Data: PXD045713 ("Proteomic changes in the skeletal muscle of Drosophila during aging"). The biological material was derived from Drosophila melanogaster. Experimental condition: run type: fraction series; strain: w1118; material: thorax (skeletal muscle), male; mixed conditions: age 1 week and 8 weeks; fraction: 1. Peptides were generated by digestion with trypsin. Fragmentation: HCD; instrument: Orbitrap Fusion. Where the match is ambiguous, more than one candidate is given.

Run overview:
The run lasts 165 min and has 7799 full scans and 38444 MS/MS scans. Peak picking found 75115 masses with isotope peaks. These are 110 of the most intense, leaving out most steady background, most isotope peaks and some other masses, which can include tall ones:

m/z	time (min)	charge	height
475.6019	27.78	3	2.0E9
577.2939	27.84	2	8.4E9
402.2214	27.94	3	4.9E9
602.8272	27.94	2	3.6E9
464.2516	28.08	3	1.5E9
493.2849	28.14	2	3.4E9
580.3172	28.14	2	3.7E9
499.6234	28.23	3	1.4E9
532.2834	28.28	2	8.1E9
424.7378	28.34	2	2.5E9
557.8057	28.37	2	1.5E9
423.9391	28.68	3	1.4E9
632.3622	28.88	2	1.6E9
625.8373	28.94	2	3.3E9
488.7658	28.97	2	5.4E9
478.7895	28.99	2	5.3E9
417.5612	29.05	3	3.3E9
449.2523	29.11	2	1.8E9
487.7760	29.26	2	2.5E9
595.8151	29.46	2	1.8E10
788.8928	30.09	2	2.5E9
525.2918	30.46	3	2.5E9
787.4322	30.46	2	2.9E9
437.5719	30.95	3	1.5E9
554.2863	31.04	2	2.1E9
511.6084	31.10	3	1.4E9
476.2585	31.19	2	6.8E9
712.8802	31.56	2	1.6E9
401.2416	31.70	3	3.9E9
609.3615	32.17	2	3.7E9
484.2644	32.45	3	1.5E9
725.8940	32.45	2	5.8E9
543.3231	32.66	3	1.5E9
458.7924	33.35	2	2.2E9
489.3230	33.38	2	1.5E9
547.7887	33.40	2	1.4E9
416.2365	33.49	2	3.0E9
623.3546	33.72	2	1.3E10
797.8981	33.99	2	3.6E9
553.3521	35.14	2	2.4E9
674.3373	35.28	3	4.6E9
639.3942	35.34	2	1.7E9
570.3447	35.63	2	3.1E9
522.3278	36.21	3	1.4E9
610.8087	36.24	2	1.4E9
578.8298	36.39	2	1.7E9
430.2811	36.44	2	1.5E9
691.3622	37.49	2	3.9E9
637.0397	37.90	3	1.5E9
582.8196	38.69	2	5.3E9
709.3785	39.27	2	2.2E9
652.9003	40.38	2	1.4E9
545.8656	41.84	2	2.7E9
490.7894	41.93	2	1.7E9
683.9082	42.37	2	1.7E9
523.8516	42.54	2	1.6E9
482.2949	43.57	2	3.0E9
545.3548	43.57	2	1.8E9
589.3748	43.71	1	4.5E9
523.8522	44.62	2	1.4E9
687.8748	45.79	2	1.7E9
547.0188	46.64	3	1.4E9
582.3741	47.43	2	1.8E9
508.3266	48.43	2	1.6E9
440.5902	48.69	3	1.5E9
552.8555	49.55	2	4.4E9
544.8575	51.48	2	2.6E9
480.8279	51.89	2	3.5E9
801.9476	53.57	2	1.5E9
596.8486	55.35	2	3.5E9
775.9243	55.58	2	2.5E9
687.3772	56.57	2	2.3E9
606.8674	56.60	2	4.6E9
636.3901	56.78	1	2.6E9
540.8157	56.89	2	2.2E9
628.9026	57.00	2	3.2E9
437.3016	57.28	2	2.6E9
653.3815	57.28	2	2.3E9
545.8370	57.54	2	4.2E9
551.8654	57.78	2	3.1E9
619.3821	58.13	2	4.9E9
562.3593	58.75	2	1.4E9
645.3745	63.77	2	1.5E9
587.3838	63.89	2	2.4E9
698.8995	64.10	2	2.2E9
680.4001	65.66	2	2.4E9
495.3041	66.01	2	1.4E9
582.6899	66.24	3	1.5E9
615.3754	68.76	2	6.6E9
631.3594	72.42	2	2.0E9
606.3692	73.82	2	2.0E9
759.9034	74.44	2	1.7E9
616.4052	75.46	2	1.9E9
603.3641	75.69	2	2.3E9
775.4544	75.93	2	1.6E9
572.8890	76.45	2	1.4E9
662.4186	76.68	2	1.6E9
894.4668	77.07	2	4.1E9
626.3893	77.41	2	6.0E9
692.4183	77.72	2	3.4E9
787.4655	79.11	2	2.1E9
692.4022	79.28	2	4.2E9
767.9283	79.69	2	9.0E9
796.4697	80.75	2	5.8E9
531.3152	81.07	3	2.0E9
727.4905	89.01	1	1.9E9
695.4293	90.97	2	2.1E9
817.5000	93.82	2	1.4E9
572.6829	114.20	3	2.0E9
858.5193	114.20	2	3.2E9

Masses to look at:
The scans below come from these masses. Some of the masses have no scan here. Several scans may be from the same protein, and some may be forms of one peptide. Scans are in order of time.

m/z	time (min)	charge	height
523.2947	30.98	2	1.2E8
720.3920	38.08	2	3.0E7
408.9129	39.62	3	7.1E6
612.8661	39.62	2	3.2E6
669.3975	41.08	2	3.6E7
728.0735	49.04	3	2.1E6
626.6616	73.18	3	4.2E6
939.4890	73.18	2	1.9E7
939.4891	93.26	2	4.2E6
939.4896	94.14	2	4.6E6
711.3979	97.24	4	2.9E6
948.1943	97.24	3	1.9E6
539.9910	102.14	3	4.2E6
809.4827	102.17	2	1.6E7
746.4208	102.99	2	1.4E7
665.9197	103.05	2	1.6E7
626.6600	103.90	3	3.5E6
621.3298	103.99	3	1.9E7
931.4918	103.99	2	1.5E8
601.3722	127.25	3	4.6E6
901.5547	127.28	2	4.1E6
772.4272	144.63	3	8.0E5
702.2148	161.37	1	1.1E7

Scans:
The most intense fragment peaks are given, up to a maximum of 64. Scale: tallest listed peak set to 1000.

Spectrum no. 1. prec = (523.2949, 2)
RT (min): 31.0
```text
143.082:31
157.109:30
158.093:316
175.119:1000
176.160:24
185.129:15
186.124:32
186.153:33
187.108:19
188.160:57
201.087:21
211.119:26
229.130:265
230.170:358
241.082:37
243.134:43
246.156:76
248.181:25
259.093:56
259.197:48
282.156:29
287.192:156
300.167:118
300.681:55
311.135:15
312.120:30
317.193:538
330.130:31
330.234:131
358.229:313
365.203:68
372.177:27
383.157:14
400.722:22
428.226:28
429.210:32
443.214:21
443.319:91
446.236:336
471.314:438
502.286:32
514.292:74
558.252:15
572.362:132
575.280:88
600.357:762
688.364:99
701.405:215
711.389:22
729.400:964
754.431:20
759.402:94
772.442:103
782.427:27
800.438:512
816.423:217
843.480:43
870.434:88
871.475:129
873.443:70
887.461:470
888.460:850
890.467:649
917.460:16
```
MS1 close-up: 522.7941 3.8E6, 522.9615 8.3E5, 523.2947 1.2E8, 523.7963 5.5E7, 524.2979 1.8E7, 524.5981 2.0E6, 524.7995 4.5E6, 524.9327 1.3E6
What each peak is: 143.082 = AA internal, 157.109 = y1-H2O, 158.093 = y1-NH3, 175.119 = y1, 185.129 = AL internal, 201.087 = EA internal, 229.130 = y2-NH3, 230.170 = whole tag, 241.082 = EE-H2O internal, 243.134 = LE internal, 246.156 = y2, 259.093 = EE internal, 259.197 = a1, 287.192 = b1, 300.167 = y3-NH3, 312.120 = EEA-H2O internal, 317.193 = y3, 330.130 = EEA internal, 330.234 = a2, 358.229 = b2, 372.177 = LEE internal, 428.226 = y4-H2O, 429.210 = y4-NH3, 443.214 = ALEE internal, 443.319 = a3, 446.236 = y4, 471.314 = b3, 514.292 = p-H2O^2, 558.252 = y5-NH3, 572.362 = a4, 575.280 = y5, 600.357 = b4, 688.364 = y6, 701.405 = a5, 711.389 = b5-H2O, 729.400 = b5, 759.402 = y7, 772.442 = a6, 782.427 = b6-H2O, 800.438 = b6, 843.480 = a7, 871.475 = b7
Call: [+229.1629]-GALEEAAR
Confidence in the match: 0.99
Source protein: Dihydropyrimidine dehydrogenase [NADP(+)] (su(r), Q4TWT4)

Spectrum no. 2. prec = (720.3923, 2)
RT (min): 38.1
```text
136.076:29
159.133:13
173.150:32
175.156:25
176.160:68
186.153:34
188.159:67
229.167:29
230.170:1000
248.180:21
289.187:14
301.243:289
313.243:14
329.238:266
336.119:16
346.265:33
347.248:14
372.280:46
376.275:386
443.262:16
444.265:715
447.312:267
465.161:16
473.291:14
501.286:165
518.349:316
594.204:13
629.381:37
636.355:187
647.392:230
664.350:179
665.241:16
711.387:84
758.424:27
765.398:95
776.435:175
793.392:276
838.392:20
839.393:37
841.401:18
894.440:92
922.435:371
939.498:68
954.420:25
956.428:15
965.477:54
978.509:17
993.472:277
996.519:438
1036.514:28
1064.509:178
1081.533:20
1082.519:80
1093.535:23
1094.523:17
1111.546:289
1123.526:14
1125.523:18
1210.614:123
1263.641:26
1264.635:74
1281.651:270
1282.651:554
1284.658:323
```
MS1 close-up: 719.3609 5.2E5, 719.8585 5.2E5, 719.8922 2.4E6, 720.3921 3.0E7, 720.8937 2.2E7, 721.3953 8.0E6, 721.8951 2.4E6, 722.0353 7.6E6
What each peak is: 136.076 = immonium Y, 230.170 = whole tag, 301.243 = a1, 329.238 = b1, 336.119 = DGY internal, 376.275 = y1, 444.265 = b2, 447.312 = y2, 465.161 = DGYE internal, 473.291 = a3, 501.286 = b3, 518.349 = y3, 629.381 = y4-H2O, 636.355 = a4, 647.392 = y4, 664.350 = b4, 711.387 = p-H2O^2, 758.424 = y5-H2O, 765.398 = a5, 776.435 = y5, 793.392 = b5, 894.440 = a6, 922.435 = b6, 939.498 = y6, 965.477 = a7, 978.509 = y7-H2O, 993.472 = b7, 996.519 = y7, 1036.514 = a8, 1064.509 = b8, 1093.535 = y8-H2O, 1094.523 = y8-NH3, 1111.546 = y8
Call: [+229.1629]-VDGYEEAAK[+229.1629]
Confidence in the match: 0.99
Source protein: Protein mini spindles (msps, Q9VEZ3)

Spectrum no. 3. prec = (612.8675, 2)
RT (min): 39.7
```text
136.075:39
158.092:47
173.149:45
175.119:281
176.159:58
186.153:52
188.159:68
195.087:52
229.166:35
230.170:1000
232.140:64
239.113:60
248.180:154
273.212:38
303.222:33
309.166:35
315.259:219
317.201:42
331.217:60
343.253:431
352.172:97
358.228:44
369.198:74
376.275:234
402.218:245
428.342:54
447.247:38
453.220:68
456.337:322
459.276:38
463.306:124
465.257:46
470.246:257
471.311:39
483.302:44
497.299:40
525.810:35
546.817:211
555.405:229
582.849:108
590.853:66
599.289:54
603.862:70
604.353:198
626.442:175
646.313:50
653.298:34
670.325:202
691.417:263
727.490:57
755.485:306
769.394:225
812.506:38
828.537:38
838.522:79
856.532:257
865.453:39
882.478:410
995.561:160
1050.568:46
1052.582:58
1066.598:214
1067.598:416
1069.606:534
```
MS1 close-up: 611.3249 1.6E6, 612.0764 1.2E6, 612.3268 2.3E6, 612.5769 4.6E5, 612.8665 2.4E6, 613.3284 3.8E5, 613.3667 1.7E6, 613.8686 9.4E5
What each peak is: 158.092 = y1-NH3, 175.119 = y1, 195.087 = HG internal, 230.170 = whole tag, 232.140 = y2, 239.113 = TH internal, 315.259 = a1, 343.253 = b1, 352.172 = y3-NH3, 369.198 = y3, 428.342 = a2, 453.220 = y4-NH3, 456.337 = b2, 470.246 = y4, 497.299 = b7^2, 525.810 = b8^2, 555.405 = b3, 599.289 = y5, 603.862 = p-H2O^2, 604.353 = p-NH3^2, 626.442 = b4, 653.298 = y6-NH3, 670.325 = y6, 727.490 = a5, 755.485 = b5, 769.394 = y7, 828.537 = a6, 838.522 = b6-H2O, 856.532 = b6, 865.453 = y8-NH3, 882.478 = y8
Call: [+229.1629]-LLVAETHGR
Confidence in the match: 0.99
Source protein: Beta-alanyl-bioamine nonribosomal peptide synthetase ebony (e, Q9VDC6)

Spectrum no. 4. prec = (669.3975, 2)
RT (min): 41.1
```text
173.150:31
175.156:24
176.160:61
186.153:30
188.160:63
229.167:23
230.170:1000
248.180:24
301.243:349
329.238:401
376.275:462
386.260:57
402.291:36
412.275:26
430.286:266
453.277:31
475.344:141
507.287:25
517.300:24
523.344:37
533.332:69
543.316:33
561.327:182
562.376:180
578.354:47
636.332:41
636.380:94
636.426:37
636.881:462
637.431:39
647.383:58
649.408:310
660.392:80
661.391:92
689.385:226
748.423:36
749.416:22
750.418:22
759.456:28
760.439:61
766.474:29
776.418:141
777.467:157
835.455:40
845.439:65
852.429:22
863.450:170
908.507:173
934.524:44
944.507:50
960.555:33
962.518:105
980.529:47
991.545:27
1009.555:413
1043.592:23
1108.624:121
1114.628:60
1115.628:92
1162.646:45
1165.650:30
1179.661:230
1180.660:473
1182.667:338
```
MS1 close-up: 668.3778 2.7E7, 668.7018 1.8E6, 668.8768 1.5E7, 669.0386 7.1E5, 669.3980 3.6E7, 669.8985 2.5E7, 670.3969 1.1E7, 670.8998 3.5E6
What each peak is: 230.170 = whole tag, 301.243 = a1, 329.238 = b1, 376.275 = y1, 402.291 = a2, 412.275 = b2-H2O, 430.286 = b2, 475.344 = y2, 533.332 = a3, 543.316 = b3-H2O, 561.327 = b3, 562.376 = y3, 649.408 = y4, 660.392 = p-H2O^2, 661.391 = a4, 689.385 = b4, 748.423 = a5, 759.456 = y5-H2O, 760.439 = y5-NH3, 776.418 = b5, 777.467 = y5, 835.455 = a6, 845.439 = b6-H2O, 863.450 = b6, 908.507 = y6, 934.524 = a7, 944.507 = b7-H2O, 962.518 = b7, 991.545 = y7-H2O, 1009.555 = y7
Call: [+229.1629]-VTMQSSVK[+229.1629]
Confidence in the match: 0.99
Source protein: Dihydropyrimidine dehydrogenase [NADP(+)] (su(r), Q4TWT4)

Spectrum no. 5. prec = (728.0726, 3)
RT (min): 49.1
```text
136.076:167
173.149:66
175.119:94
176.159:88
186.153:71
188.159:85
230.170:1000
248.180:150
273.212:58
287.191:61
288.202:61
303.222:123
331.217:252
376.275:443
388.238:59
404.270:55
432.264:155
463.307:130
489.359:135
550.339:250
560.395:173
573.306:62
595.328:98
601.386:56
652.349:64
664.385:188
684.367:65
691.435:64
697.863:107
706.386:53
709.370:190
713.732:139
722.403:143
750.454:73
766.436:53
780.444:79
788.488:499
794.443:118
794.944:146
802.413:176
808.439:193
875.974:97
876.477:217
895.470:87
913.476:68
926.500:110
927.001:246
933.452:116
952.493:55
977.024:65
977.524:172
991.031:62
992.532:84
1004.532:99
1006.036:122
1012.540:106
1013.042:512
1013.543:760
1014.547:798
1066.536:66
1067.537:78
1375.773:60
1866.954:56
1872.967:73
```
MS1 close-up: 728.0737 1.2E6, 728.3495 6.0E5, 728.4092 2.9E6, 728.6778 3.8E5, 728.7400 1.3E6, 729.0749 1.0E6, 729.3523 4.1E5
What each peak is: 136.076 = immonium Y, 230.170 = whole tag, 303.222 = a1, 331.217 = b1, 376.275 = y1, 404.270 = a2, 432.264 = b2, 489.359 = y2, 560.395 = y3, 595.328 = b3, 652.349 = b4, 691.435 = y4, 697.863 = b12^2, 709.370 = b5, 722.403 = p-NH3^3, 780.444 = a6, 788.488 = y5, 794.443 = y14^2, 794.944 = y14^2 iso1, 808.439 = b6, 875.974 = y15^2, 895.470 = b7, 926.500 = y16^2, 952.493 = b8, 1066.536 = b9, 1067.537 = b9 iso1
Call: [+229.1629]-TTYGGVSGNATRPMALK[+229.1629]
Confidence in the match: 0.99
Source protein: Dihydropyrimidine dehydrogenase [NADP(+)] (su(r), Q4TWT4)

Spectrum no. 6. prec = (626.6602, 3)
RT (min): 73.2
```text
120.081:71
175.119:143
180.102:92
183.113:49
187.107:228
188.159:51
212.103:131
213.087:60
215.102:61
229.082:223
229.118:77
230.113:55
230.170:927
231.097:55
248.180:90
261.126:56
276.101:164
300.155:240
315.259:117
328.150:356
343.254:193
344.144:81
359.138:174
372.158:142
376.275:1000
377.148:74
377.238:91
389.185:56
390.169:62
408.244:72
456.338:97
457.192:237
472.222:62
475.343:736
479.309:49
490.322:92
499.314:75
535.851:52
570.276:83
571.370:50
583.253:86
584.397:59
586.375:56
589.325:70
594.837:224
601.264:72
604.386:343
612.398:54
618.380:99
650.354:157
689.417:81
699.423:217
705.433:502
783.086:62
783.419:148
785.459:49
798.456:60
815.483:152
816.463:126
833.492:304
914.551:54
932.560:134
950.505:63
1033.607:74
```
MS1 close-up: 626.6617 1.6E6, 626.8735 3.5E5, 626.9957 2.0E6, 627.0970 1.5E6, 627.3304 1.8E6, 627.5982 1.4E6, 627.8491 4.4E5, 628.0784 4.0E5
What each peak is: 187.107 = DV-CO internal, 212.103 = QT-H2O internal, 213.087 = TE-H2O internal, 215.102 = DV internal, 229.082 = b2, 229.118 = VE internal, 230.113 = QT internal, 230.170 = whole tag, 231.097 = TE internal, 261.126 = IM[+15.9949] internal, 276.101 = M[+15.9949]Q internal, 300.155 = a3, 328.150 = b3, 344.144 = DVE internal, 359.138 = M[+15.9949]QT-H2O internal, 372.158 = EIM[+15.9949]-H2O internal, 376.275 = y1, 377.148 = M[+15.9949]QT internal, 389.185 = IM[+15.9949]Q internal, 390.169 = EIM[+15.9949] internal, 408.244 = y5-H2O^2, 457.192 = b4, 475.343 = y2, 570.276 = b5, 586.375 = y3-H2O, 604.386 = y3, 705.433 = y4, 815.483 = y5-H2O, 816.463 = y5-NH3, 833.492 = y5, 914.551 = y6-H2O, 932.560 = y6, 1033.607 = y7
Call: [+42.0106]-ADVEIM[+15.9949]QTVQTEVK[+229.1629]
Confidence in the match: 0.99
Source protein: FI02842p (Lmpt, Q9VVB7)

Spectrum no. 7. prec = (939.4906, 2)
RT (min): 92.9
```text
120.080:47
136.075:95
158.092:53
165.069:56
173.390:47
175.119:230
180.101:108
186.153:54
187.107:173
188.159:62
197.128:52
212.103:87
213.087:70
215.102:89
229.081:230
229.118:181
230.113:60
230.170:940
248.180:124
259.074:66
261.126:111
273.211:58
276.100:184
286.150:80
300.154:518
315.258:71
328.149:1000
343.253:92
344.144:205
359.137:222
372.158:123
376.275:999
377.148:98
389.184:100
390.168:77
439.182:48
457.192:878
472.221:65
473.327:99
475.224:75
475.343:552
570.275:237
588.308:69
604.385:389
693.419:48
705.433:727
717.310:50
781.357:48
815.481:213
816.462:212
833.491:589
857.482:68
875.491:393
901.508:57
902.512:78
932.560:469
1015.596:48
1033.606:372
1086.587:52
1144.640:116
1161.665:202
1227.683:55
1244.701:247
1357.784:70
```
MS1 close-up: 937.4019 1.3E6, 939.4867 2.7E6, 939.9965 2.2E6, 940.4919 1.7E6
The same neutral mass as scan 6, in a different charge state, but 20 min later. Shared peaks include that scan's b5, y1, y2, y3, y4, y5, y6 and y7.
What each peak is: 187.107 = DV-CO internal, 212.103 = QT-H2O internal, 215.102 = DV internal, 229.081 = b2, 229.118 = VE internal, 230.113 = QT internal, 230.170 = whole tag, 261.126 = IM[+15.9949] internal, 276.100 = M[+15.9949]Q internal, 300.154 = a3, 328.149 = b3, 344.144 = DVE internal, 359.137 = M[+15.9949]QT-H2O internal, 372.158 = EIM[+15.9949]-H2O internal, 376.275 = y1, 377.148 = M[+15.9949]QT internal, 389.184 = IM[+15.9949]Q internal, 390.168 = EIM[+15.9949] internal, 439.182 = b4-H2O, 457.192 = b4, 475.343 = y2, 570.275 = b5, 604.385 = y3, 705.433 = y4, 717.310 = b6, 815.481 = y5-H2O, 816.462 = y5-NH3, 833.491 = y5, 932.560 = y6, 1015.596 = y7-H2O, 1033.606 = y7, 1144.640 = y8-NH3, 1161.665 = y8, 1244.701 = y9-CH4SO, 1357.784 = y10-CH4SO
Call: [+42.0106]-ADVEIM[+15.9949]QTVQTEVK[+229.1629]
Confidence in the match: 0.99
Source protein: FI02842p (Lmpt, Q9VVB7)

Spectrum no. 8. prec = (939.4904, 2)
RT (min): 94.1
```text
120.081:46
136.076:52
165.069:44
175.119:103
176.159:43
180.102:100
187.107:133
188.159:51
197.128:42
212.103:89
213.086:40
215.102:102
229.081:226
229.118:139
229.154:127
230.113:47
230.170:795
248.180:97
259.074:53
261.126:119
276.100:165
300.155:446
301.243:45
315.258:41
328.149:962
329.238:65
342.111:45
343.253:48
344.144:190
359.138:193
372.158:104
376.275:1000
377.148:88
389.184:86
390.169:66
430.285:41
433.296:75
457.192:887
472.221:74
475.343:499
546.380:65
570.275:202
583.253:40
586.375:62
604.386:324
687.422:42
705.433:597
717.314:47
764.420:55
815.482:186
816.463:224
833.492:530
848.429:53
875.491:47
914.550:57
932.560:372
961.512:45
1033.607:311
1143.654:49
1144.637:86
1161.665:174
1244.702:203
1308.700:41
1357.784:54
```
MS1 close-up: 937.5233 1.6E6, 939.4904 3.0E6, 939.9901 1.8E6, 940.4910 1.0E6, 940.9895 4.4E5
The same precursor as scan 7. The peaks in common include that scan's y1, y2, y3, y4, y5, y6, y7 and y8.
What each peak is: 187.107 = DV-CO internal, 212.103 = QT-H2O internal, 215.102 = DV internal, 229.081 = b2, 229.118 = VE internal, 230.113 = QT internal, 230.170 = whole tag, 261.126 = IM[+15.9949] internal, 276.100 = M[+15.9949]Q internal, 300.155 = a3, 328.149 = b3, 344.144 = DVE internal, 359.138 = M[+15.9949]QT-H2O internal, 372.158 = EIM[+15.9949]-H2O internal, 376.275 = y1, 377.148 = M[+15.9949]QT internal, 389.184 = IM[+15.9949]Q internal, 390.169 = EIM[+15.9949] internal, 457.192 = b4, 475.343 = y2, 570.275 = b5, 586.375 = y3-H2O, 604.386 = y3, 687.422 = y4-H2O, 705.433 = y4, 717.314 = b6, 815.482 = y5-H2O, 816.463 = y5-NH3, 833.492 = y5, 914.550 = y6-H2O, 932.560 = y6, 1033.607 = y7, 1143.654 = y8-H2O, 1144.637 = y8-NH3, 1161.665 = y8, 1244.702 = y9-CH4SO, 1308.700 = y9, 1357.784 = y10-CH4SO
Call: [+42.0106]-ADVEIM[+15.9949]QTVQTEVK[+229.1629]
Confidence in the match: 0.99
Source protein: FI02842p (Lmpt, Q9VVB7)

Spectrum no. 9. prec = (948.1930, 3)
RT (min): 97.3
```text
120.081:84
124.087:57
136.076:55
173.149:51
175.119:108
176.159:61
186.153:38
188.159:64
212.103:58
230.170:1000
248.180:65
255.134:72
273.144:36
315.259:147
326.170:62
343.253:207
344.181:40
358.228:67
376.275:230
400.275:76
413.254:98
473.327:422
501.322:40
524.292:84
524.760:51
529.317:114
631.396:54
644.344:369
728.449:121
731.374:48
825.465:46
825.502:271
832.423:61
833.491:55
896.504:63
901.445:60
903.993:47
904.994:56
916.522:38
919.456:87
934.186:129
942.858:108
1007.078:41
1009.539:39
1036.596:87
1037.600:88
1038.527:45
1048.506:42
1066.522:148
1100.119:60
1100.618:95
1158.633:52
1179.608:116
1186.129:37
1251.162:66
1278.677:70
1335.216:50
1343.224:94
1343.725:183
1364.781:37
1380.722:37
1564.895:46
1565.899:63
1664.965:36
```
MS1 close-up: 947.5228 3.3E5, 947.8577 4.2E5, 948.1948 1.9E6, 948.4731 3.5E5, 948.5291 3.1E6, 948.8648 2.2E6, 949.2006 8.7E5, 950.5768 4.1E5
What each peak is: 120.081 = immonium F, 212.103 = PN internal, 230.170 = whole tag, 315.259 = a1, 343.253 = b1, 376.275 = y1, 400.275 = b2, 413.254 = y6^2, 473.327 = y2, 501.322 = a3, 529.317 = b3, 631.396 = y4, 644.344 = b4, 728.449 = y5, 731.374 = b5, 825.502 = y6, 832.423 = b6, 901.445 = b7-H2O, 903.993 = b15^2, 919.456 = b7, 1009.539 = b17^2, 1036.596 = y8, 1037.600 = y8 iso1, 1038.527 = a8, 1048.506 = b8-H2O, 1066.522 = b8, 1100.119 = y19^2, 1100.618 = y19^2 iso1, 1179.608 = b9, 1278.677 = b10, 1364.781 = y11, 1564.895 = y13, 1565.899 = y13 iso1
Call: [+229.1629]-LGEDSTSFLVTVTARPNPPGTPK[+229.1629]
Confidence in the match: 0.99
Source protein: Myomesin and myosin binding protein (MnM, Q9VZT8)

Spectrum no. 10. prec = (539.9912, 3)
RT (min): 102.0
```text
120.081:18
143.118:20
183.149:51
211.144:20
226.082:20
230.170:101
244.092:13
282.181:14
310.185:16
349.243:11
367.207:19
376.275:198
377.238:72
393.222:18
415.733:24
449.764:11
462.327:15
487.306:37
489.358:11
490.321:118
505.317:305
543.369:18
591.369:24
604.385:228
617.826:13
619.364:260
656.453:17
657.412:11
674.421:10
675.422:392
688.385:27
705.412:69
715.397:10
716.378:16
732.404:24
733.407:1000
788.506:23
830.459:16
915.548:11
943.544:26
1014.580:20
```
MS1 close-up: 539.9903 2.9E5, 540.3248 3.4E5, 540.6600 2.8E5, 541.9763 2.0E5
What each peak is: 120.081 = immonium F, 183.149 = PL-CO internal, 211.144 = PL internal, 226.082 = EN-H2O internal, 230.170 = whole tag, 244.092 = EN internal, 282.181 = PLA internal, 349.243 = a1, 376.275 = y1, 377.238 = b1, 462.327 = a2, 487.306 = y2-H2O, 490.321 = b2, 505.317 = y2, 591.369 = a3, 604.385 = y3, 619.364 = b3, 657.412 = y4-H2O, 675.422 = y4, 705.412 = a4, 715.397 = b4-H2O, 716.378 = b4-NH3, 733.407 = b4, 788.506 = y5, 830.459 = b5, 915.548 = a6, 943.544 = b6, 1014.580 = b7
Call: [+229.1629]-FLENPLAVEK[+229.1629]
Confidence in the match: 0.99
Source protein: Beta-alanyl-bioamine nonribosomal peptide synthetase ebony (e, Q9VDC6)

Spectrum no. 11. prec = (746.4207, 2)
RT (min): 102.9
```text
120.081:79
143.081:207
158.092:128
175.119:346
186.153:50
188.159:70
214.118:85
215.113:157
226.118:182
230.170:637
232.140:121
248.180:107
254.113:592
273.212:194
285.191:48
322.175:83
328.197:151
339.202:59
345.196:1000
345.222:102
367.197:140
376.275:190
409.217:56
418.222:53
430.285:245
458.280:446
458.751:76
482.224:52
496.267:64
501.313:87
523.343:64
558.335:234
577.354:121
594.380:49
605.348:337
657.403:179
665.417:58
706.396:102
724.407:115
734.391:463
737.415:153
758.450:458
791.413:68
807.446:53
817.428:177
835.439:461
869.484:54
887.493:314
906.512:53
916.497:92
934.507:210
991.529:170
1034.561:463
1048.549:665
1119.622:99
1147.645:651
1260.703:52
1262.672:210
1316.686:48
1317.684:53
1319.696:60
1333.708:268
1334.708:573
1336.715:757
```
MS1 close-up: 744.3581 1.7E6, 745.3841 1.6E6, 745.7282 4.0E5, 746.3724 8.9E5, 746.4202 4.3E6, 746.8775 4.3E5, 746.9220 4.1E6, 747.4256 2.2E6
What each peak is: 120.081 = immonium F, 158.092 = y1-NH3, 175.119 = y1, 214.118 = VGG internal, 215.113 = y2-NH3, 230.170 = whole tag, 232.140 = y2, 328.197 = y3-NH3, 345.196 = b1, 345.222 = y3, 430.285 = a2, 458.280 = b2, 501.313 = y5, 558.335 = y6, 577.354 = a3, 605.348 = b3, 657.403 = y7, 706.396 = a4, 734.391 = b4, 737.415 = p-H2O^2, 758.450 = y8, 807.446 = a5, 817.428 = b5-H2O, 835.439 = b5, 869.484 = y9-H2O, 887.493 = y9, 906.512 = a6, 916.497 = b6-H2O, 934.507 = b6, 991.529 = b7, 1034.561 = y10, 1048.549 = b8, 1147.645 = y11, 1260.703 = b10
Call: [+229.1629]-DLFETVGGVIGR
Confidence in the match: 0.99
Source protein: Beta-alanyl-bioamine nonribosomal peptide synthetase ebony (e, Q9VDC6)

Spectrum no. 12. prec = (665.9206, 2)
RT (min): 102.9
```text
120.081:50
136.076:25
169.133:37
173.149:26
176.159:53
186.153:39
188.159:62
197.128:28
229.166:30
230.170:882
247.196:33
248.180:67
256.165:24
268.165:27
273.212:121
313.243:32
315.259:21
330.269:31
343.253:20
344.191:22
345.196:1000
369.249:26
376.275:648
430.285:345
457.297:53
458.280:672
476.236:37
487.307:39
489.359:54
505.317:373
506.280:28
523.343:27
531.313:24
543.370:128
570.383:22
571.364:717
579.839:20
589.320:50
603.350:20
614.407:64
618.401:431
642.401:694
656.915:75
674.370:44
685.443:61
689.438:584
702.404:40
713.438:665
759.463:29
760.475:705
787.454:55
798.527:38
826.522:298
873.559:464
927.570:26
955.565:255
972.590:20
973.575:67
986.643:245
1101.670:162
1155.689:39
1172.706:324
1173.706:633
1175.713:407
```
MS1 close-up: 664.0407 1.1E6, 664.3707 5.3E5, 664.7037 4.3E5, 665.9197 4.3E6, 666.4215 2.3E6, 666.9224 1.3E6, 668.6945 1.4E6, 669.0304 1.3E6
What each peak is: 230.170 = whole tag, 256.165 = LAA internal, 345.196 = b1, 369.249 = ILAA internal, 376.275 = y1, 430.285 = a2, 458.280 = b2, 487.307 = y2-H2O, 505.317 = y2, 543.370 = a3, 571.364 = b3, 614.407 = a4, 618.401 = y3, 642.401 = b4, 656.915 = p-H2O^2, 685.443 = a5, 689.438 = y4, 713.438 = b5, 760.475 = y5, 798.527 = a6, 826.522 = b6, 873.559 = y6, 927.570 = a7, 955.565 = b7, 986.643 = y7
Call: [+229.1629]-DILAALEK[+229.1629]
Confidence in the match: 0.99
Source protein: Protein mini spindles (msps, Q9VEZ3)

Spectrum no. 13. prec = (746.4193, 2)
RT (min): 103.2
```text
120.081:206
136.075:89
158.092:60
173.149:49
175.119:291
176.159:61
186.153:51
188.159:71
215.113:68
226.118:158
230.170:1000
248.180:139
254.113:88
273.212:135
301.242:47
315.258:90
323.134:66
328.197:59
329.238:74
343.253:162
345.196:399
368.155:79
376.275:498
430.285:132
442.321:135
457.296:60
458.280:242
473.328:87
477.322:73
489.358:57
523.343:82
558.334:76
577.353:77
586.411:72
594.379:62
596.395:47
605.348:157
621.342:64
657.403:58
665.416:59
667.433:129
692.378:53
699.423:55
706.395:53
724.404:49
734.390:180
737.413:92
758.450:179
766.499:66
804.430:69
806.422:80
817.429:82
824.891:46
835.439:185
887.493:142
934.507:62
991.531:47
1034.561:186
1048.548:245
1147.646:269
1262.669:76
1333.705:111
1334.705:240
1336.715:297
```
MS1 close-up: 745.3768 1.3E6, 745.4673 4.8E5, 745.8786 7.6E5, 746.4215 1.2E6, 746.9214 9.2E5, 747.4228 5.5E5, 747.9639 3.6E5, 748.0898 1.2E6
Same precursor as scan 11 and at about the same time. The peaks in common include that scan's b8, y1, y6, y7, y8, y9, y10 and y11.
What each peak is: 120.081 = immonium F, 158.092 = y1-NH3, 175.119 = y1, 215.113 = y2-NH3, 230.170 = whole tag, 328.197 = y3-NH3, 345.196 = b1, 430.285 = a2, 458.280 = b2, 558.334 = y6, 577.353 = a3, 605.348 = b3, 657.403 = y7, 706.395 = a4, 734.390 = b4, 737.413 = p-H2O^2, 758.450 = y8, 817.429 = b5-H2O, 835.439 = b5, 887.493 = y9, 934.507 = b6, 991.531 = b7, 1034.561 = y10, 1048.548 = b8, 1147.646 = y11
Call: [+229.1629]-DLFETVGGVIGR
Confidence in the match: 0.99
Source protein: Beta-alanyl-bioamine nonribosomal peptide synthetase ebony (e, Q9VDC6)

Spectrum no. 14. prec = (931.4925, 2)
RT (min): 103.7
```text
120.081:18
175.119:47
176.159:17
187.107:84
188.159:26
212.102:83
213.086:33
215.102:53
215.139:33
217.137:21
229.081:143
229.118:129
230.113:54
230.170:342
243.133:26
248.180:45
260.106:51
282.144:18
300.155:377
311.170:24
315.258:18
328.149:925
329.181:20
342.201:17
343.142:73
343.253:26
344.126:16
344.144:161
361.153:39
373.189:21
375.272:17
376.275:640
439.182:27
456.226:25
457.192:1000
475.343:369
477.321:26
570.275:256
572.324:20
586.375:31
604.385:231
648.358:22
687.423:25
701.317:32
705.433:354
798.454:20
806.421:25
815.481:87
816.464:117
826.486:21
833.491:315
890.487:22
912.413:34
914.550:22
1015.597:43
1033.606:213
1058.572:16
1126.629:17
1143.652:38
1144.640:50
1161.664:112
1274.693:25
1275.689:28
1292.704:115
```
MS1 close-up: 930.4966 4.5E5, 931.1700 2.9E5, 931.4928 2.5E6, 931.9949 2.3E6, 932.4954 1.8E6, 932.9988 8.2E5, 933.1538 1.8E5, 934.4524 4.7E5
Relative to scan 6, this peptide measures about 15.99 Da lighter. The peaks in common include that scan's b4, b5, y1, y2, y3, y4, y5 and y7.
What each peak is: 187.107 = DV-CO internal, 212.102 = QT-H2O internal, 215.102 = DV internal, 215.139 = EI-CO internal, 229.081 = b2, 229.118 = VE internal, 230.113 = QT internal, 230.170 = whole tag, 243.133 = EI internal, 260.106 = MQ internal, 300.155 = a3, 311.170 = QTV-H2O internal, 328.149 = b3, 329.181 = QTV internal, 342.201 = VEI internal, 343.142 = MQT-H2O internal, 344.144 = DVE internal, 361.153 = MQT internal, 373.189 = IMQ internal, 376.275 = y1, 439.182 = b4-H2O, 457.192 = b4, 475.343 = y2, 570.275 = b5, 586.375 = y3-H2O, 604.385 = y3, 687.423 = y4-H2O, 701.317 = b6, 705.433 = y4, 815.481 = y5-H2O, 816.464 = y5-NH3, 833.491 = y5, 912.413 = b8-H2O, 914.550 = y6-H2O, 1015.597 = y7-H2O, 1033.606 = y7, 1143.652 = y8-H2O, 1144.640 = y8-NH3, 1161.664 = y8, 1274.693 = y9-H2O, 1275.689 = y9-NH3, 1292.704 = y9
Call: [+42.0106]-ADVEIMQTVQTEVK[+229.1629]
Confidence in the match: 0.99
Source protein: FI02842p (Lmpt, Q9VVB7)

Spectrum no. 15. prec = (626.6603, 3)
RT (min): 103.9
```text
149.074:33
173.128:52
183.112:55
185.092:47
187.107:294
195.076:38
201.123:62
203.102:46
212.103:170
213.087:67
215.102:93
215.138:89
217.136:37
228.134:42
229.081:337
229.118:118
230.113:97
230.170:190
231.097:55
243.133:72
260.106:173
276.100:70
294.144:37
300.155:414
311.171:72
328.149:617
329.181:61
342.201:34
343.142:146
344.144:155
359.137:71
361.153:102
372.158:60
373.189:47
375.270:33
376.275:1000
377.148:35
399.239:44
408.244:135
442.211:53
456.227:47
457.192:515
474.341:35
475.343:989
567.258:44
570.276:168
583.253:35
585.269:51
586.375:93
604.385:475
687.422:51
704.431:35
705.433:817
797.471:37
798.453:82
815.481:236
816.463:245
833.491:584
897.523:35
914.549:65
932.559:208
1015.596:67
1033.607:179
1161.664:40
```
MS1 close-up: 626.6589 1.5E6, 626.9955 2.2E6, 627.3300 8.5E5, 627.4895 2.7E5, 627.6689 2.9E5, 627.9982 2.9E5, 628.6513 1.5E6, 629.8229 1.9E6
Same precursor as scan 6, but 31 min later. Recurring here: that scan's b5, y1, y2, y3, y4, y5, y6 and y7.
What each peak is: 173.128 = TV-CO internal, 183.112 = TV-H2O internal, 187.107 = DV-CO internal, 201.123 = TV internal, 203.102 = TE-CO internal, 212.103 = QT-H2O internal, 213.087 = TE-H2O internal, 215.102 = DV internal, 215.138 = EI-CO internal, 228.134 = VQ internal, 229.081 = b2, 229.118 = VE internal, 230.113 = QT internal, 230.170 = whole tag, 231.097 = TE internal, 243.133 = EI internal, 276.100 = M[+15.9949]Q internal, 300.155 = a3, 311.171 = QTV-H2O internal, 328.149 = b3, 329.181 = QTV internal, 342.201 = VEI internal, 344.144 = DVE internal, 359.137 = M[+15.9949]QT-H2O internal, 376.275 = y1, 377.148 = M[+15.9949]QT internal, 408.244 = y5-H2O^2, 457.192 = b4, 475.343 = y2, 570.276 = b5, 586.375 = y3-H2O, 604.385 = y3, 687.422 = y4-H2O, 705.433 = y4, 815.481 = y5-H2O, 816.463 = y5-NH3, 833.491 = y5, 914.549 = y6-H2O, 932.559 = y6, 1015.596 = y7-H2O, 1033.607 = y7, 1161.664 = y8
Call: [+42.0106]-ADVEIM[+15.9949]QTVQTEVK[+229.1629]
Confidence in the match: 0.99
Source protein: FI02842p (Lmpt, Q9VVB7)

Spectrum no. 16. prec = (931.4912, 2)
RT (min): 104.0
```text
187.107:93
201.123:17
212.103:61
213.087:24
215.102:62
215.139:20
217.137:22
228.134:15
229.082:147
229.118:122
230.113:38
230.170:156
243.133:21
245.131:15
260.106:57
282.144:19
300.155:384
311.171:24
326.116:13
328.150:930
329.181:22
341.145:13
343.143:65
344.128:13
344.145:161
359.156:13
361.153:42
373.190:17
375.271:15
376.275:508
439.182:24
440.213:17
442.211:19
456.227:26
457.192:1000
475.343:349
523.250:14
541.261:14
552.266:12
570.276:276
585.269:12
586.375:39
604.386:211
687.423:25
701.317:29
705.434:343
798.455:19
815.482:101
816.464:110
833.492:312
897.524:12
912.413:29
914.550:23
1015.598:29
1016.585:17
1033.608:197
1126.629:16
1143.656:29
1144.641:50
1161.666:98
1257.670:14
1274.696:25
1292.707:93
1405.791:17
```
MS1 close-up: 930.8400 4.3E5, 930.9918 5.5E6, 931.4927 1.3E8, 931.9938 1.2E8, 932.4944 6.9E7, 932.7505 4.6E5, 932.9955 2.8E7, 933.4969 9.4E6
The same precursor as scan 14 and at about the same time. Shared peaks include that scan's y1, y2, y3, y4, y5, y7, y8 and y9.
What each peak is: 187.107 = DV-CO internal, 201.123 = TV internal, 212.103 = QT-H2O internal, 215.102 = DV internal, 215.139 = EI-CO internal, 217.137 = IM-CO internal, 228.134 = VQ internal, 229.082 = b2, 229.118 = VE internal, 230.113 = QT internal, 230.170 = whole tag, 243.133 = EI internal, 245.131 = IM internal, 260.106 = MQ internal, 300.155 = a3, 311.171 = QTV-H2O internal, 328.150 = b3, 329.181 = QTV internal, 341.145 = QTE-H2O internal, 343.143 = MQT-H2O internal, 344.145 = DVE internal, 359.156 = QTE internal, 361.153 = MQT internal, 373.190 = IMQ internal, 376.275 = y1, 439.182 = b4-H2O, 457.192 = b4, 475.343 = y2, 552.266 = b5-H2O, 570.276 = b5, 586.375 = y3-H2O, 604.386 = y3, 687.423 = y4-H2O, 701.317 = b6, 705.434 = y4, 815.482 = y5-H2O, 816.464 = y5-NH3, 833.492 = y5, 912.413 = b8-H2O, 914.550 = y6-H2O, 1015.598 = y7-H2O, 1016.585 = y7-NH3, 1033.608 = y7, 1143.656 = y8-H2O, 1144.641 = y8-NH3, 1161.666 = y8, 1274.696 = y9-H2O, 1292.707 = y9, 1405.791 = y10
Call: [+42.0106]-ADVEIMQTVQTEVK[+229.1629]
Confidence in the match: 0.99
Source protein: FI02842p (Lmpt, Q9VVB7)

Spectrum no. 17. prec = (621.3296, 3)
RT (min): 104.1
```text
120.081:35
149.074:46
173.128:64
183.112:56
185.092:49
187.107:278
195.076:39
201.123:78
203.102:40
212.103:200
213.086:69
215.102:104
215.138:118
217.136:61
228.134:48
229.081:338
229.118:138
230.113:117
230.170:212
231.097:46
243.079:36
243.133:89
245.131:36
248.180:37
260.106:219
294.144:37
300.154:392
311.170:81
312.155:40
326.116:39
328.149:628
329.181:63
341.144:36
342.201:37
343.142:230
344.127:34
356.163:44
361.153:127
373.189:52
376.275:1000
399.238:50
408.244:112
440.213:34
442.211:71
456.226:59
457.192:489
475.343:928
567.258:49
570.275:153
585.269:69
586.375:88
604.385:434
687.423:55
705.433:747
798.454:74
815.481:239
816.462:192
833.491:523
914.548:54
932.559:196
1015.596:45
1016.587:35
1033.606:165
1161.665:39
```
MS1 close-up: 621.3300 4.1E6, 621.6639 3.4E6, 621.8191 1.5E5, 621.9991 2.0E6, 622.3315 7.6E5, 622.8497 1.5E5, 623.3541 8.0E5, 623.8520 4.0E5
Same neutral mass as scan 16, in a different charge state and at about the same time. The peaks in common include that scan's b5, y1, y2, y3, y4, y5, y7 and y8.
What each peak is: 173.128 = TV-CO internal, 183.112 = TV-H2O internal, 187.107 = DV-CO internal, 201.123 = TV internal, 203.102 = TE-CO internal, 212.103 = QT-H2O internal, 213.086 = TE-H2O internal, 215.102 = DV internal, 215.138 = EI-CO internal, 217.136 = IM-CO internal, 228.134 = VQ internal, 229.081 = b2, 229.118 = VE internal, 230.113 = QT internal, 230.170 = whole tag, 231.097 = TE internal, 243.133 = EI internal, 245.131 = IM internal, 260.106 = MQ internal, 300.154 = a3, 311.170 = QTV-H2O internal, 328.149 = b3, 329.181 = QTV internal, 342.201 = VEI internal, 343.142 = MQT-H2O internal, 361.153 = MQT internal, 373.189 = IMQ internal, 376.275 = y1, 408.244 = y5-H2O^2, 457.192 = b4, 475.343 = y2, 570.275 = b5, 586.375 = y3-H2O, 604.385 = y3, 687.423 = y4-H2O, 705.433 = y4, 815.481 = y5-H2O, 816.462 = y5-NH3, 833.491 = y5, 914.548 = y6-H2O, 932.559 = y6, 1015.596 = y7-H2O, 1016.587 = y7-NH3, 1033.606 = y7, 1161.665 = y8
Call: [+42.0106]-ADVEIMQTVQTEVK[+229.1629]
Confidence in the match: 0.99
Source protein: FI02842p (Lmpt, Q9VVB7)

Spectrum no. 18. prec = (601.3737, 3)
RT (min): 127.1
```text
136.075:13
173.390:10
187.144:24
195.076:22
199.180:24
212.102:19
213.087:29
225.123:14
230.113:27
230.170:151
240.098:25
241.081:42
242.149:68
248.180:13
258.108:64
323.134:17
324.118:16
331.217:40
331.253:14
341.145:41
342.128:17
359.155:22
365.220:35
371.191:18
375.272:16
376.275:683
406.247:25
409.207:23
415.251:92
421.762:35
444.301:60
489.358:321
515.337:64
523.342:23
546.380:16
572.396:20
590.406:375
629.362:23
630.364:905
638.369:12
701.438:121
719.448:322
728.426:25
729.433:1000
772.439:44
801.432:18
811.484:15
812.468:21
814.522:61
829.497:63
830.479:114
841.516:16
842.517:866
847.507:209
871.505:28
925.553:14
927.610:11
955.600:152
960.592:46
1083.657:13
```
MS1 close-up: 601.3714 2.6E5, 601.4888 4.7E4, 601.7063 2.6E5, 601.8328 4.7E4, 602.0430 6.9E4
What each peak is: 230.113 = QE-CO internal, 230.170 = whole tag, 240.098 = QE-H2O internal, 242.149 = IQ internal, 258.108 = QE internal, 331.217 = b1, 341.145 = QET-H2O internal, 359.155 = QET internal, 371.191 = IQE internal, 376.275 = y1, 415.251 = y5-H2O^2, 444.301 = b2, 489.358 = y2, 515.337 = b3, 572.396 = y3-H2O, 590.406 = y3, 630.364 = b4, 701.438 = y4-H2O, 719.448 = y4, 729.433 = b5, 814.522 = a6, 829.497 = y5-H2O, 830.479 = y5-NH3, 842.517 = b6, 847.507 = y5, 927.610 = a7, 955.600 = b7, 960.592 = y6, 1083.657 = b8
Call: [+229.1629]-TLADVLIQETIK[+229.1629]
Confidence in the match: 0.99
Source protein: Inositol polyphosphate 1-phosphatase (Ipp, O76455)

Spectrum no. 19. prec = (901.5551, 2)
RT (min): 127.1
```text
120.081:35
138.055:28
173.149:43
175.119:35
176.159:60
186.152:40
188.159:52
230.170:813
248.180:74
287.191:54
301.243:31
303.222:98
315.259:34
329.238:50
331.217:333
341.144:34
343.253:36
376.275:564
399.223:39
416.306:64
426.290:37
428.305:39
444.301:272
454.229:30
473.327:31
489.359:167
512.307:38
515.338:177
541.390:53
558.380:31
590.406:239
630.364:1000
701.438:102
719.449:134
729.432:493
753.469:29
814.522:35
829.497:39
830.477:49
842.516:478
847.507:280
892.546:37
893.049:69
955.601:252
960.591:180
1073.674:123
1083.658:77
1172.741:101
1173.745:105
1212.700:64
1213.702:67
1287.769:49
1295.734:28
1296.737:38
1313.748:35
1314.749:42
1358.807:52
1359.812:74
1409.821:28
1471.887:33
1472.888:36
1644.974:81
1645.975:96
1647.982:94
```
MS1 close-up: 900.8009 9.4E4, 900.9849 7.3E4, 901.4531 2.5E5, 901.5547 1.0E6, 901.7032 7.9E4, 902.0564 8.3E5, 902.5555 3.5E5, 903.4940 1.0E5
Same neutral mass as scan 18, in a different charge state and at about the same time. Shared peaks include scan 18's b7, b8, y1, y2, y3, y4, y5 and y6.
What each peak is: 230.170 = whole tag, 303.222 = a1, 331.217 = b1, 376.275 = y1, 399.223 = LADV internal, 416.306 = a2, 426.290 = b2-H2O, 444.301 = b2, 489.359 = y2, 515.338 = b3, 590.406 = y3, 630.364 = b4, 701.438 = y4-H2O, 719.449 = y4, 729.432 = b5, 814.522 = a6, 829.497 = y5-H2O, 830.477 = y5-NH3, 842.516 = b6, 847.507 = y5, 892.546 = p-H2O^2, 893.049 = p-H2O^2 iso1, 955.601 = b7, 960.591 = y6, 1073.674 = y7, 1083.658 = b8, 1172.741 = y8, 1173.745 = y8 iso1, 1212.700 = b9, 1213.702 = b9 iso1, 1287.769 = y9, 1295.734 = b10-H2O, 1296.737 = b10-H2O iso1, 1313.748 = b10, 1314.749 = b10 iso1, 1358.807 = y10, 1359.812 = y10 iso1, 1471.887 = y11, 1472.888 = y11 iso1
Call: [+229.1629]-TLADVLIQETIK[+229.1629]
Confidence in the match: 0.99
Source protein: Inositol polyphosphate 1-phosphatase (Ipp, O76455)

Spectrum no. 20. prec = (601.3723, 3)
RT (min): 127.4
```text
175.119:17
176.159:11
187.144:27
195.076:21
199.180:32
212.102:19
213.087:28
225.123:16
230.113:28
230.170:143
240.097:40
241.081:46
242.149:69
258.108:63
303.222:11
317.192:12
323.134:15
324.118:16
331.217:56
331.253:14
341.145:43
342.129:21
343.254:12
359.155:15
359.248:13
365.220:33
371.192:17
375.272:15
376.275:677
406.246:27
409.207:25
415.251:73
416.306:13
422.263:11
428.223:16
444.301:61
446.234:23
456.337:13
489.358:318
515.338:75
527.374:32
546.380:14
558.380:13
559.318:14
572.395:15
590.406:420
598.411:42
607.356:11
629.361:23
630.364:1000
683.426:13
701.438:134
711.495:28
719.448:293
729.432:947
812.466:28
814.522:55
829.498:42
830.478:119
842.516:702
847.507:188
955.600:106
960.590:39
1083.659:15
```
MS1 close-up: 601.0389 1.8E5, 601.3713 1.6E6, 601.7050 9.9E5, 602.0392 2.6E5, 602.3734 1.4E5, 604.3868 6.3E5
The same neutral mass as scan 19, at another charge and at about the same time. Recurring here: scan 19's b7, b8, y1, y2, y3, y4, y5 and y6.
What each peak is: 230.113 = QE-CO internal, 230.170 = whole tag, 240.097 = QE-H2O internal, 242.149 = IQ internal, 258.108 = QE internal, 303.222 = a1, 331.217 = b1, 341.145 = QET-H2O internal, 359.155 = QET internal, 359.248 = y1-NH3, 371.192 = IQE internal, 376.275 = y1, 415.251 = y5-H2O^2, 416.306 = a2, 444.301 = b2, 489.358 = y2, 515.338 = b3, 572.395 = y3-H2O, 590.406 = y3, 630.364 = b4, 701.438 = y4-H2O, 719.448 = y4, 729.432 = b5, 814.522 = a6, 829.498 = y5-H2O, 830.478 = y5-NH3, 842.516 = b6, 847.507 = y5, 955.600 = b7, 960.590 = y6, 1083.659 = b8
Call: [+229.1629]-TLADVLIQETIK[+229.1629]
Confidence in the match: 0.99
Source protein: Inositol polyphosphate 1-phosphatase (Ipp, O76455)

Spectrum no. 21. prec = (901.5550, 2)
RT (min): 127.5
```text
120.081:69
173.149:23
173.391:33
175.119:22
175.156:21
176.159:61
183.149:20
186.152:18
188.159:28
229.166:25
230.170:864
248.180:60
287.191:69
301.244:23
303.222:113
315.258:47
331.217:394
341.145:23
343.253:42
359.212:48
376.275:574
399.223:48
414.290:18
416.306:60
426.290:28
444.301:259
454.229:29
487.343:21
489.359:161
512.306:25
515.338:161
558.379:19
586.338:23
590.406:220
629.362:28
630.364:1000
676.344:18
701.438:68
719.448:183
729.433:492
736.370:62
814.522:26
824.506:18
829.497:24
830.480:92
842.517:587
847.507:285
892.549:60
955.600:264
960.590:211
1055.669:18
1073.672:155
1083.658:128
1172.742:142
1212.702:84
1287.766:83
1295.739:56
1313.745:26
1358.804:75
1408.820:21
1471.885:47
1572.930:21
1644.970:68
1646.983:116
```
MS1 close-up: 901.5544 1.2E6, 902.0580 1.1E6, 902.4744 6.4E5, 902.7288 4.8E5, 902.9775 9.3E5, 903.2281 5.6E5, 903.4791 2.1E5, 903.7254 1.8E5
Same precursor as scan 19 and at about the same time. The peaks in common include scan 19's y4, y5, y6, y7, y8, y9, y10 and y11.
What each peak is: 230.170 = whole tag, 303.222 = a1, 331.217 = b1, 376.275 = y1, 399.223 = LADV internal, 416.306 = a2, 426.290 = b2-H2O, 444.301 = b2, 487.343 = a3, 489.359 = y2, 515.338 = b3, 590.406 = y3, 630.364 = b4, 701.438 = y4-H2O, 719.448 = y4, 729.433 = b5, 814.522 = a6, 824.506 = b6-H2O, 829.497 = y5-H2O, 830.480 = y5-NH3, 842.517 = b6, 847.507 = y5, 892.549 = p-H2O^2, 955.600 = b7, 960.590 = y6, 1055.669 = y7-H2O, 1073.672 = y7, 1083.658 = b8, 1172.742 = y8, 1212.702 = b9, 1287.766 = y9, 1295.739 = b10-H2O, 1313.745 = b10, 1358.804 = y10, 1408.820 = b11-H2O, 1471.885 = y11
Call: [+229.1629]-TLADVLIQETIK[+229.1629]
Confidence in the match: 0.99
Source protein: Inositol polyphosphate 1-phosphatase (Ipp, O76455)

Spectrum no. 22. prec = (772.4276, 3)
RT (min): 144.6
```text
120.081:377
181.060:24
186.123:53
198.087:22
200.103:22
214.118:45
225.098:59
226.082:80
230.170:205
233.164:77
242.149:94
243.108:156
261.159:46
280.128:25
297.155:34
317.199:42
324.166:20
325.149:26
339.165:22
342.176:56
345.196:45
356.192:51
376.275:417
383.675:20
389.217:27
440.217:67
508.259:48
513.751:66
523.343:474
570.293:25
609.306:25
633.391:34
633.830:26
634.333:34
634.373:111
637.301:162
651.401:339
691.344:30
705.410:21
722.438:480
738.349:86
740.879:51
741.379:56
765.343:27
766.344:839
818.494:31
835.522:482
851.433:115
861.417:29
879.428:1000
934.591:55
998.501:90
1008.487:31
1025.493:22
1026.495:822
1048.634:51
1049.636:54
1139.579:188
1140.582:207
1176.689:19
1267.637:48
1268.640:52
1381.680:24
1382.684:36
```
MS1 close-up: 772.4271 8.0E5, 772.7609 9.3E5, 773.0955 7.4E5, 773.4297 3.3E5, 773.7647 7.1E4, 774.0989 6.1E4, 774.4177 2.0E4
What each peak is: 120.081 = immonium F, 186.123 = NV-CO internal, 200.103 = AQ internal, 214.118 = NV internal, 230.170 = whole tag, 233.164 = IF-CO internal, 242.149 = IQ internal, 243.108 = QN internal, 261.159 = IF internal, 317.199 = a1, 342.176 = QNV internal, 345.196 = b1, 356.192 = IQN internal, 376.275 = y1, 389.217 = FIQ internal, 508.259 = b2, 523.343 = y2, 609.306 = a3, 633.391 = y3-H2O, 634.373 = y3-NH3, 637.301 = b3, 651.401 = y3, 705.410 = y4-NH3, 722.438 = y4, 738.349 = a4, 766.344 = b4, 818.494 = y5-NH3, 835.522 = y5, 851.433 = a5, 861.417 = b5-H2O, 879.428 = b5, 934.591 = y6, 998.501 = a6, 1008.487 = b6-H2O, 1026.495 = b6, 1048.634 = y7, 1049.636 = y7 iso1, 1139.579 = b7, 1140.582 = b7 iso1, 1176.689 = y8, 1267.637 = b8, 1268.640 = b8 iso1, 1381.680 = b9, 1382.684 = b9 iso1
Call: [+229.1629]-DYEEIFIQNVLAQFK[+229.1629]
Confidence in the match: 0.99
Source protein: Protein mini spindles (msps, Q9VEZ3)

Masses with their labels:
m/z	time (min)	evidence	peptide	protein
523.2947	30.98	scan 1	[+229.1629]-GALEEAAR	su(r)
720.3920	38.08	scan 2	[+229.1629]-VDGYEEAAK[+229.1629]	msps
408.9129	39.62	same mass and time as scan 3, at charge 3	[+229.1629]-LLVAETHGR	e
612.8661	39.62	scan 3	[+229.1629]-LLVAETHGR	e
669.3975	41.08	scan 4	[+229.1629]-VTMQSSVK[+229.1629]	su(r)
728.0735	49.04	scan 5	[+229.1629]-TTYGGVSGNATRPMALK[+229.1629]	su(r)
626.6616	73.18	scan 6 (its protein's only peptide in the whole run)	[+42.0106]-ADVEIM[+15.9949]QTVQTEVK[+229.1629]	Lmpt (rests on one peptide)
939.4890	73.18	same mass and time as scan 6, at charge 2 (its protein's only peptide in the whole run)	[+42.0106]-ADVEIM[+15.9949]QTVQTEVK[+229.1629]	Lmpt (rests on one peptide)
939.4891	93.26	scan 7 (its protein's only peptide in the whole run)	[+42.0106]-ADVEIM[+15.9949]QTVQTEVK[+229.1629]	Lmpt (rests on one peptide)
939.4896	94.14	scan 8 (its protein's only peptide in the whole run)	[+42.0106]-ADVEIM[+15.9949]QTVQTEVK[+229.1629]	Lmpt (rests on one peptide)
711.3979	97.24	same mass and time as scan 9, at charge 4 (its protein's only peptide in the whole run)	[+229.1629]-LGEDSTSFLVTVTARPNPPGTPK[+229.1629]	MnM (rests on one peptide)
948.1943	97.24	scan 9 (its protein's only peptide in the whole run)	[+229.1629]-LGEDSTSFLVTVTARPNPPGTPK[+229.1629]	MnM (rests on one peptide)
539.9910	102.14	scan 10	[+229.1629]-FLENPLAVEK[+229.1629]	e
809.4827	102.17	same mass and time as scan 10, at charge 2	[+229.1629]-FLENPLAVEK[+229.1629]	e
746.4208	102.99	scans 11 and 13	[+229.1629]-DLFETVGGVIGR	e
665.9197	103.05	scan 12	[+229.1629]-DILAALEK[+229.1629]	msps
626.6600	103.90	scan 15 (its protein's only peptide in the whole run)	[+42.0106]-ADVEIM[+15.9949]QTVQTEVK[+229.1629]	Lmpt (rests on one peptide)
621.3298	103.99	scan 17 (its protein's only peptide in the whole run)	[+42.0106]-ADVEIMQTVQTEVK[+229.1629]	Lmpt (rests on one peptide)
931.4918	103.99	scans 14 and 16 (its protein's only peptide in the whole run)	[+42.0106]-ADVEIMQTVQTEVK[+229.1629]	Lmpt (rests on one peptide)
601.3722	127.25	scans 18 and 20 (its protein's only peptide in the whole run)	[+229.1629]-TLADVLIQETIK[+229.1629]	Ipp (rests on one peptide)
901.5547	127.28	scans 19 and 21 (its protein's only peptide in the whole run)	[+229.1629]-TLADVLIQETIK[+229.1629]	Ipp (rests on one peptide)
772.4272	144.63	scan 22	[+229.1629]-DYEEIFIQNVLAQFK[+229.1629]	msps
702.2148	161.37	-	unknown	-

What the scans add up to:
- Scans 1, 4 and 5: 3 peptides of Dihydropyrimidine dehydrogenase [NADP(+)] (su(r), Q4TWT4). These scans cover residues 73-80, 465-472 and 755-771 of its 1031 residues.
- Scans 2, 12 and 22: 3 peptides of Protein mini spindles (msps, Q9VEZ3). These scans cover residues 25-33, 1071-1078 and 1638-1652 of its 2042 residues.
- Scans 3, 10, 11 and 13: 3 peptides of Beta-alanyl-bioamine nonribosomal peptide synthetase ebony (e, Q9VDC6). These scans cover residues 70-78, 416-425 and 581-592 of its 879 residues.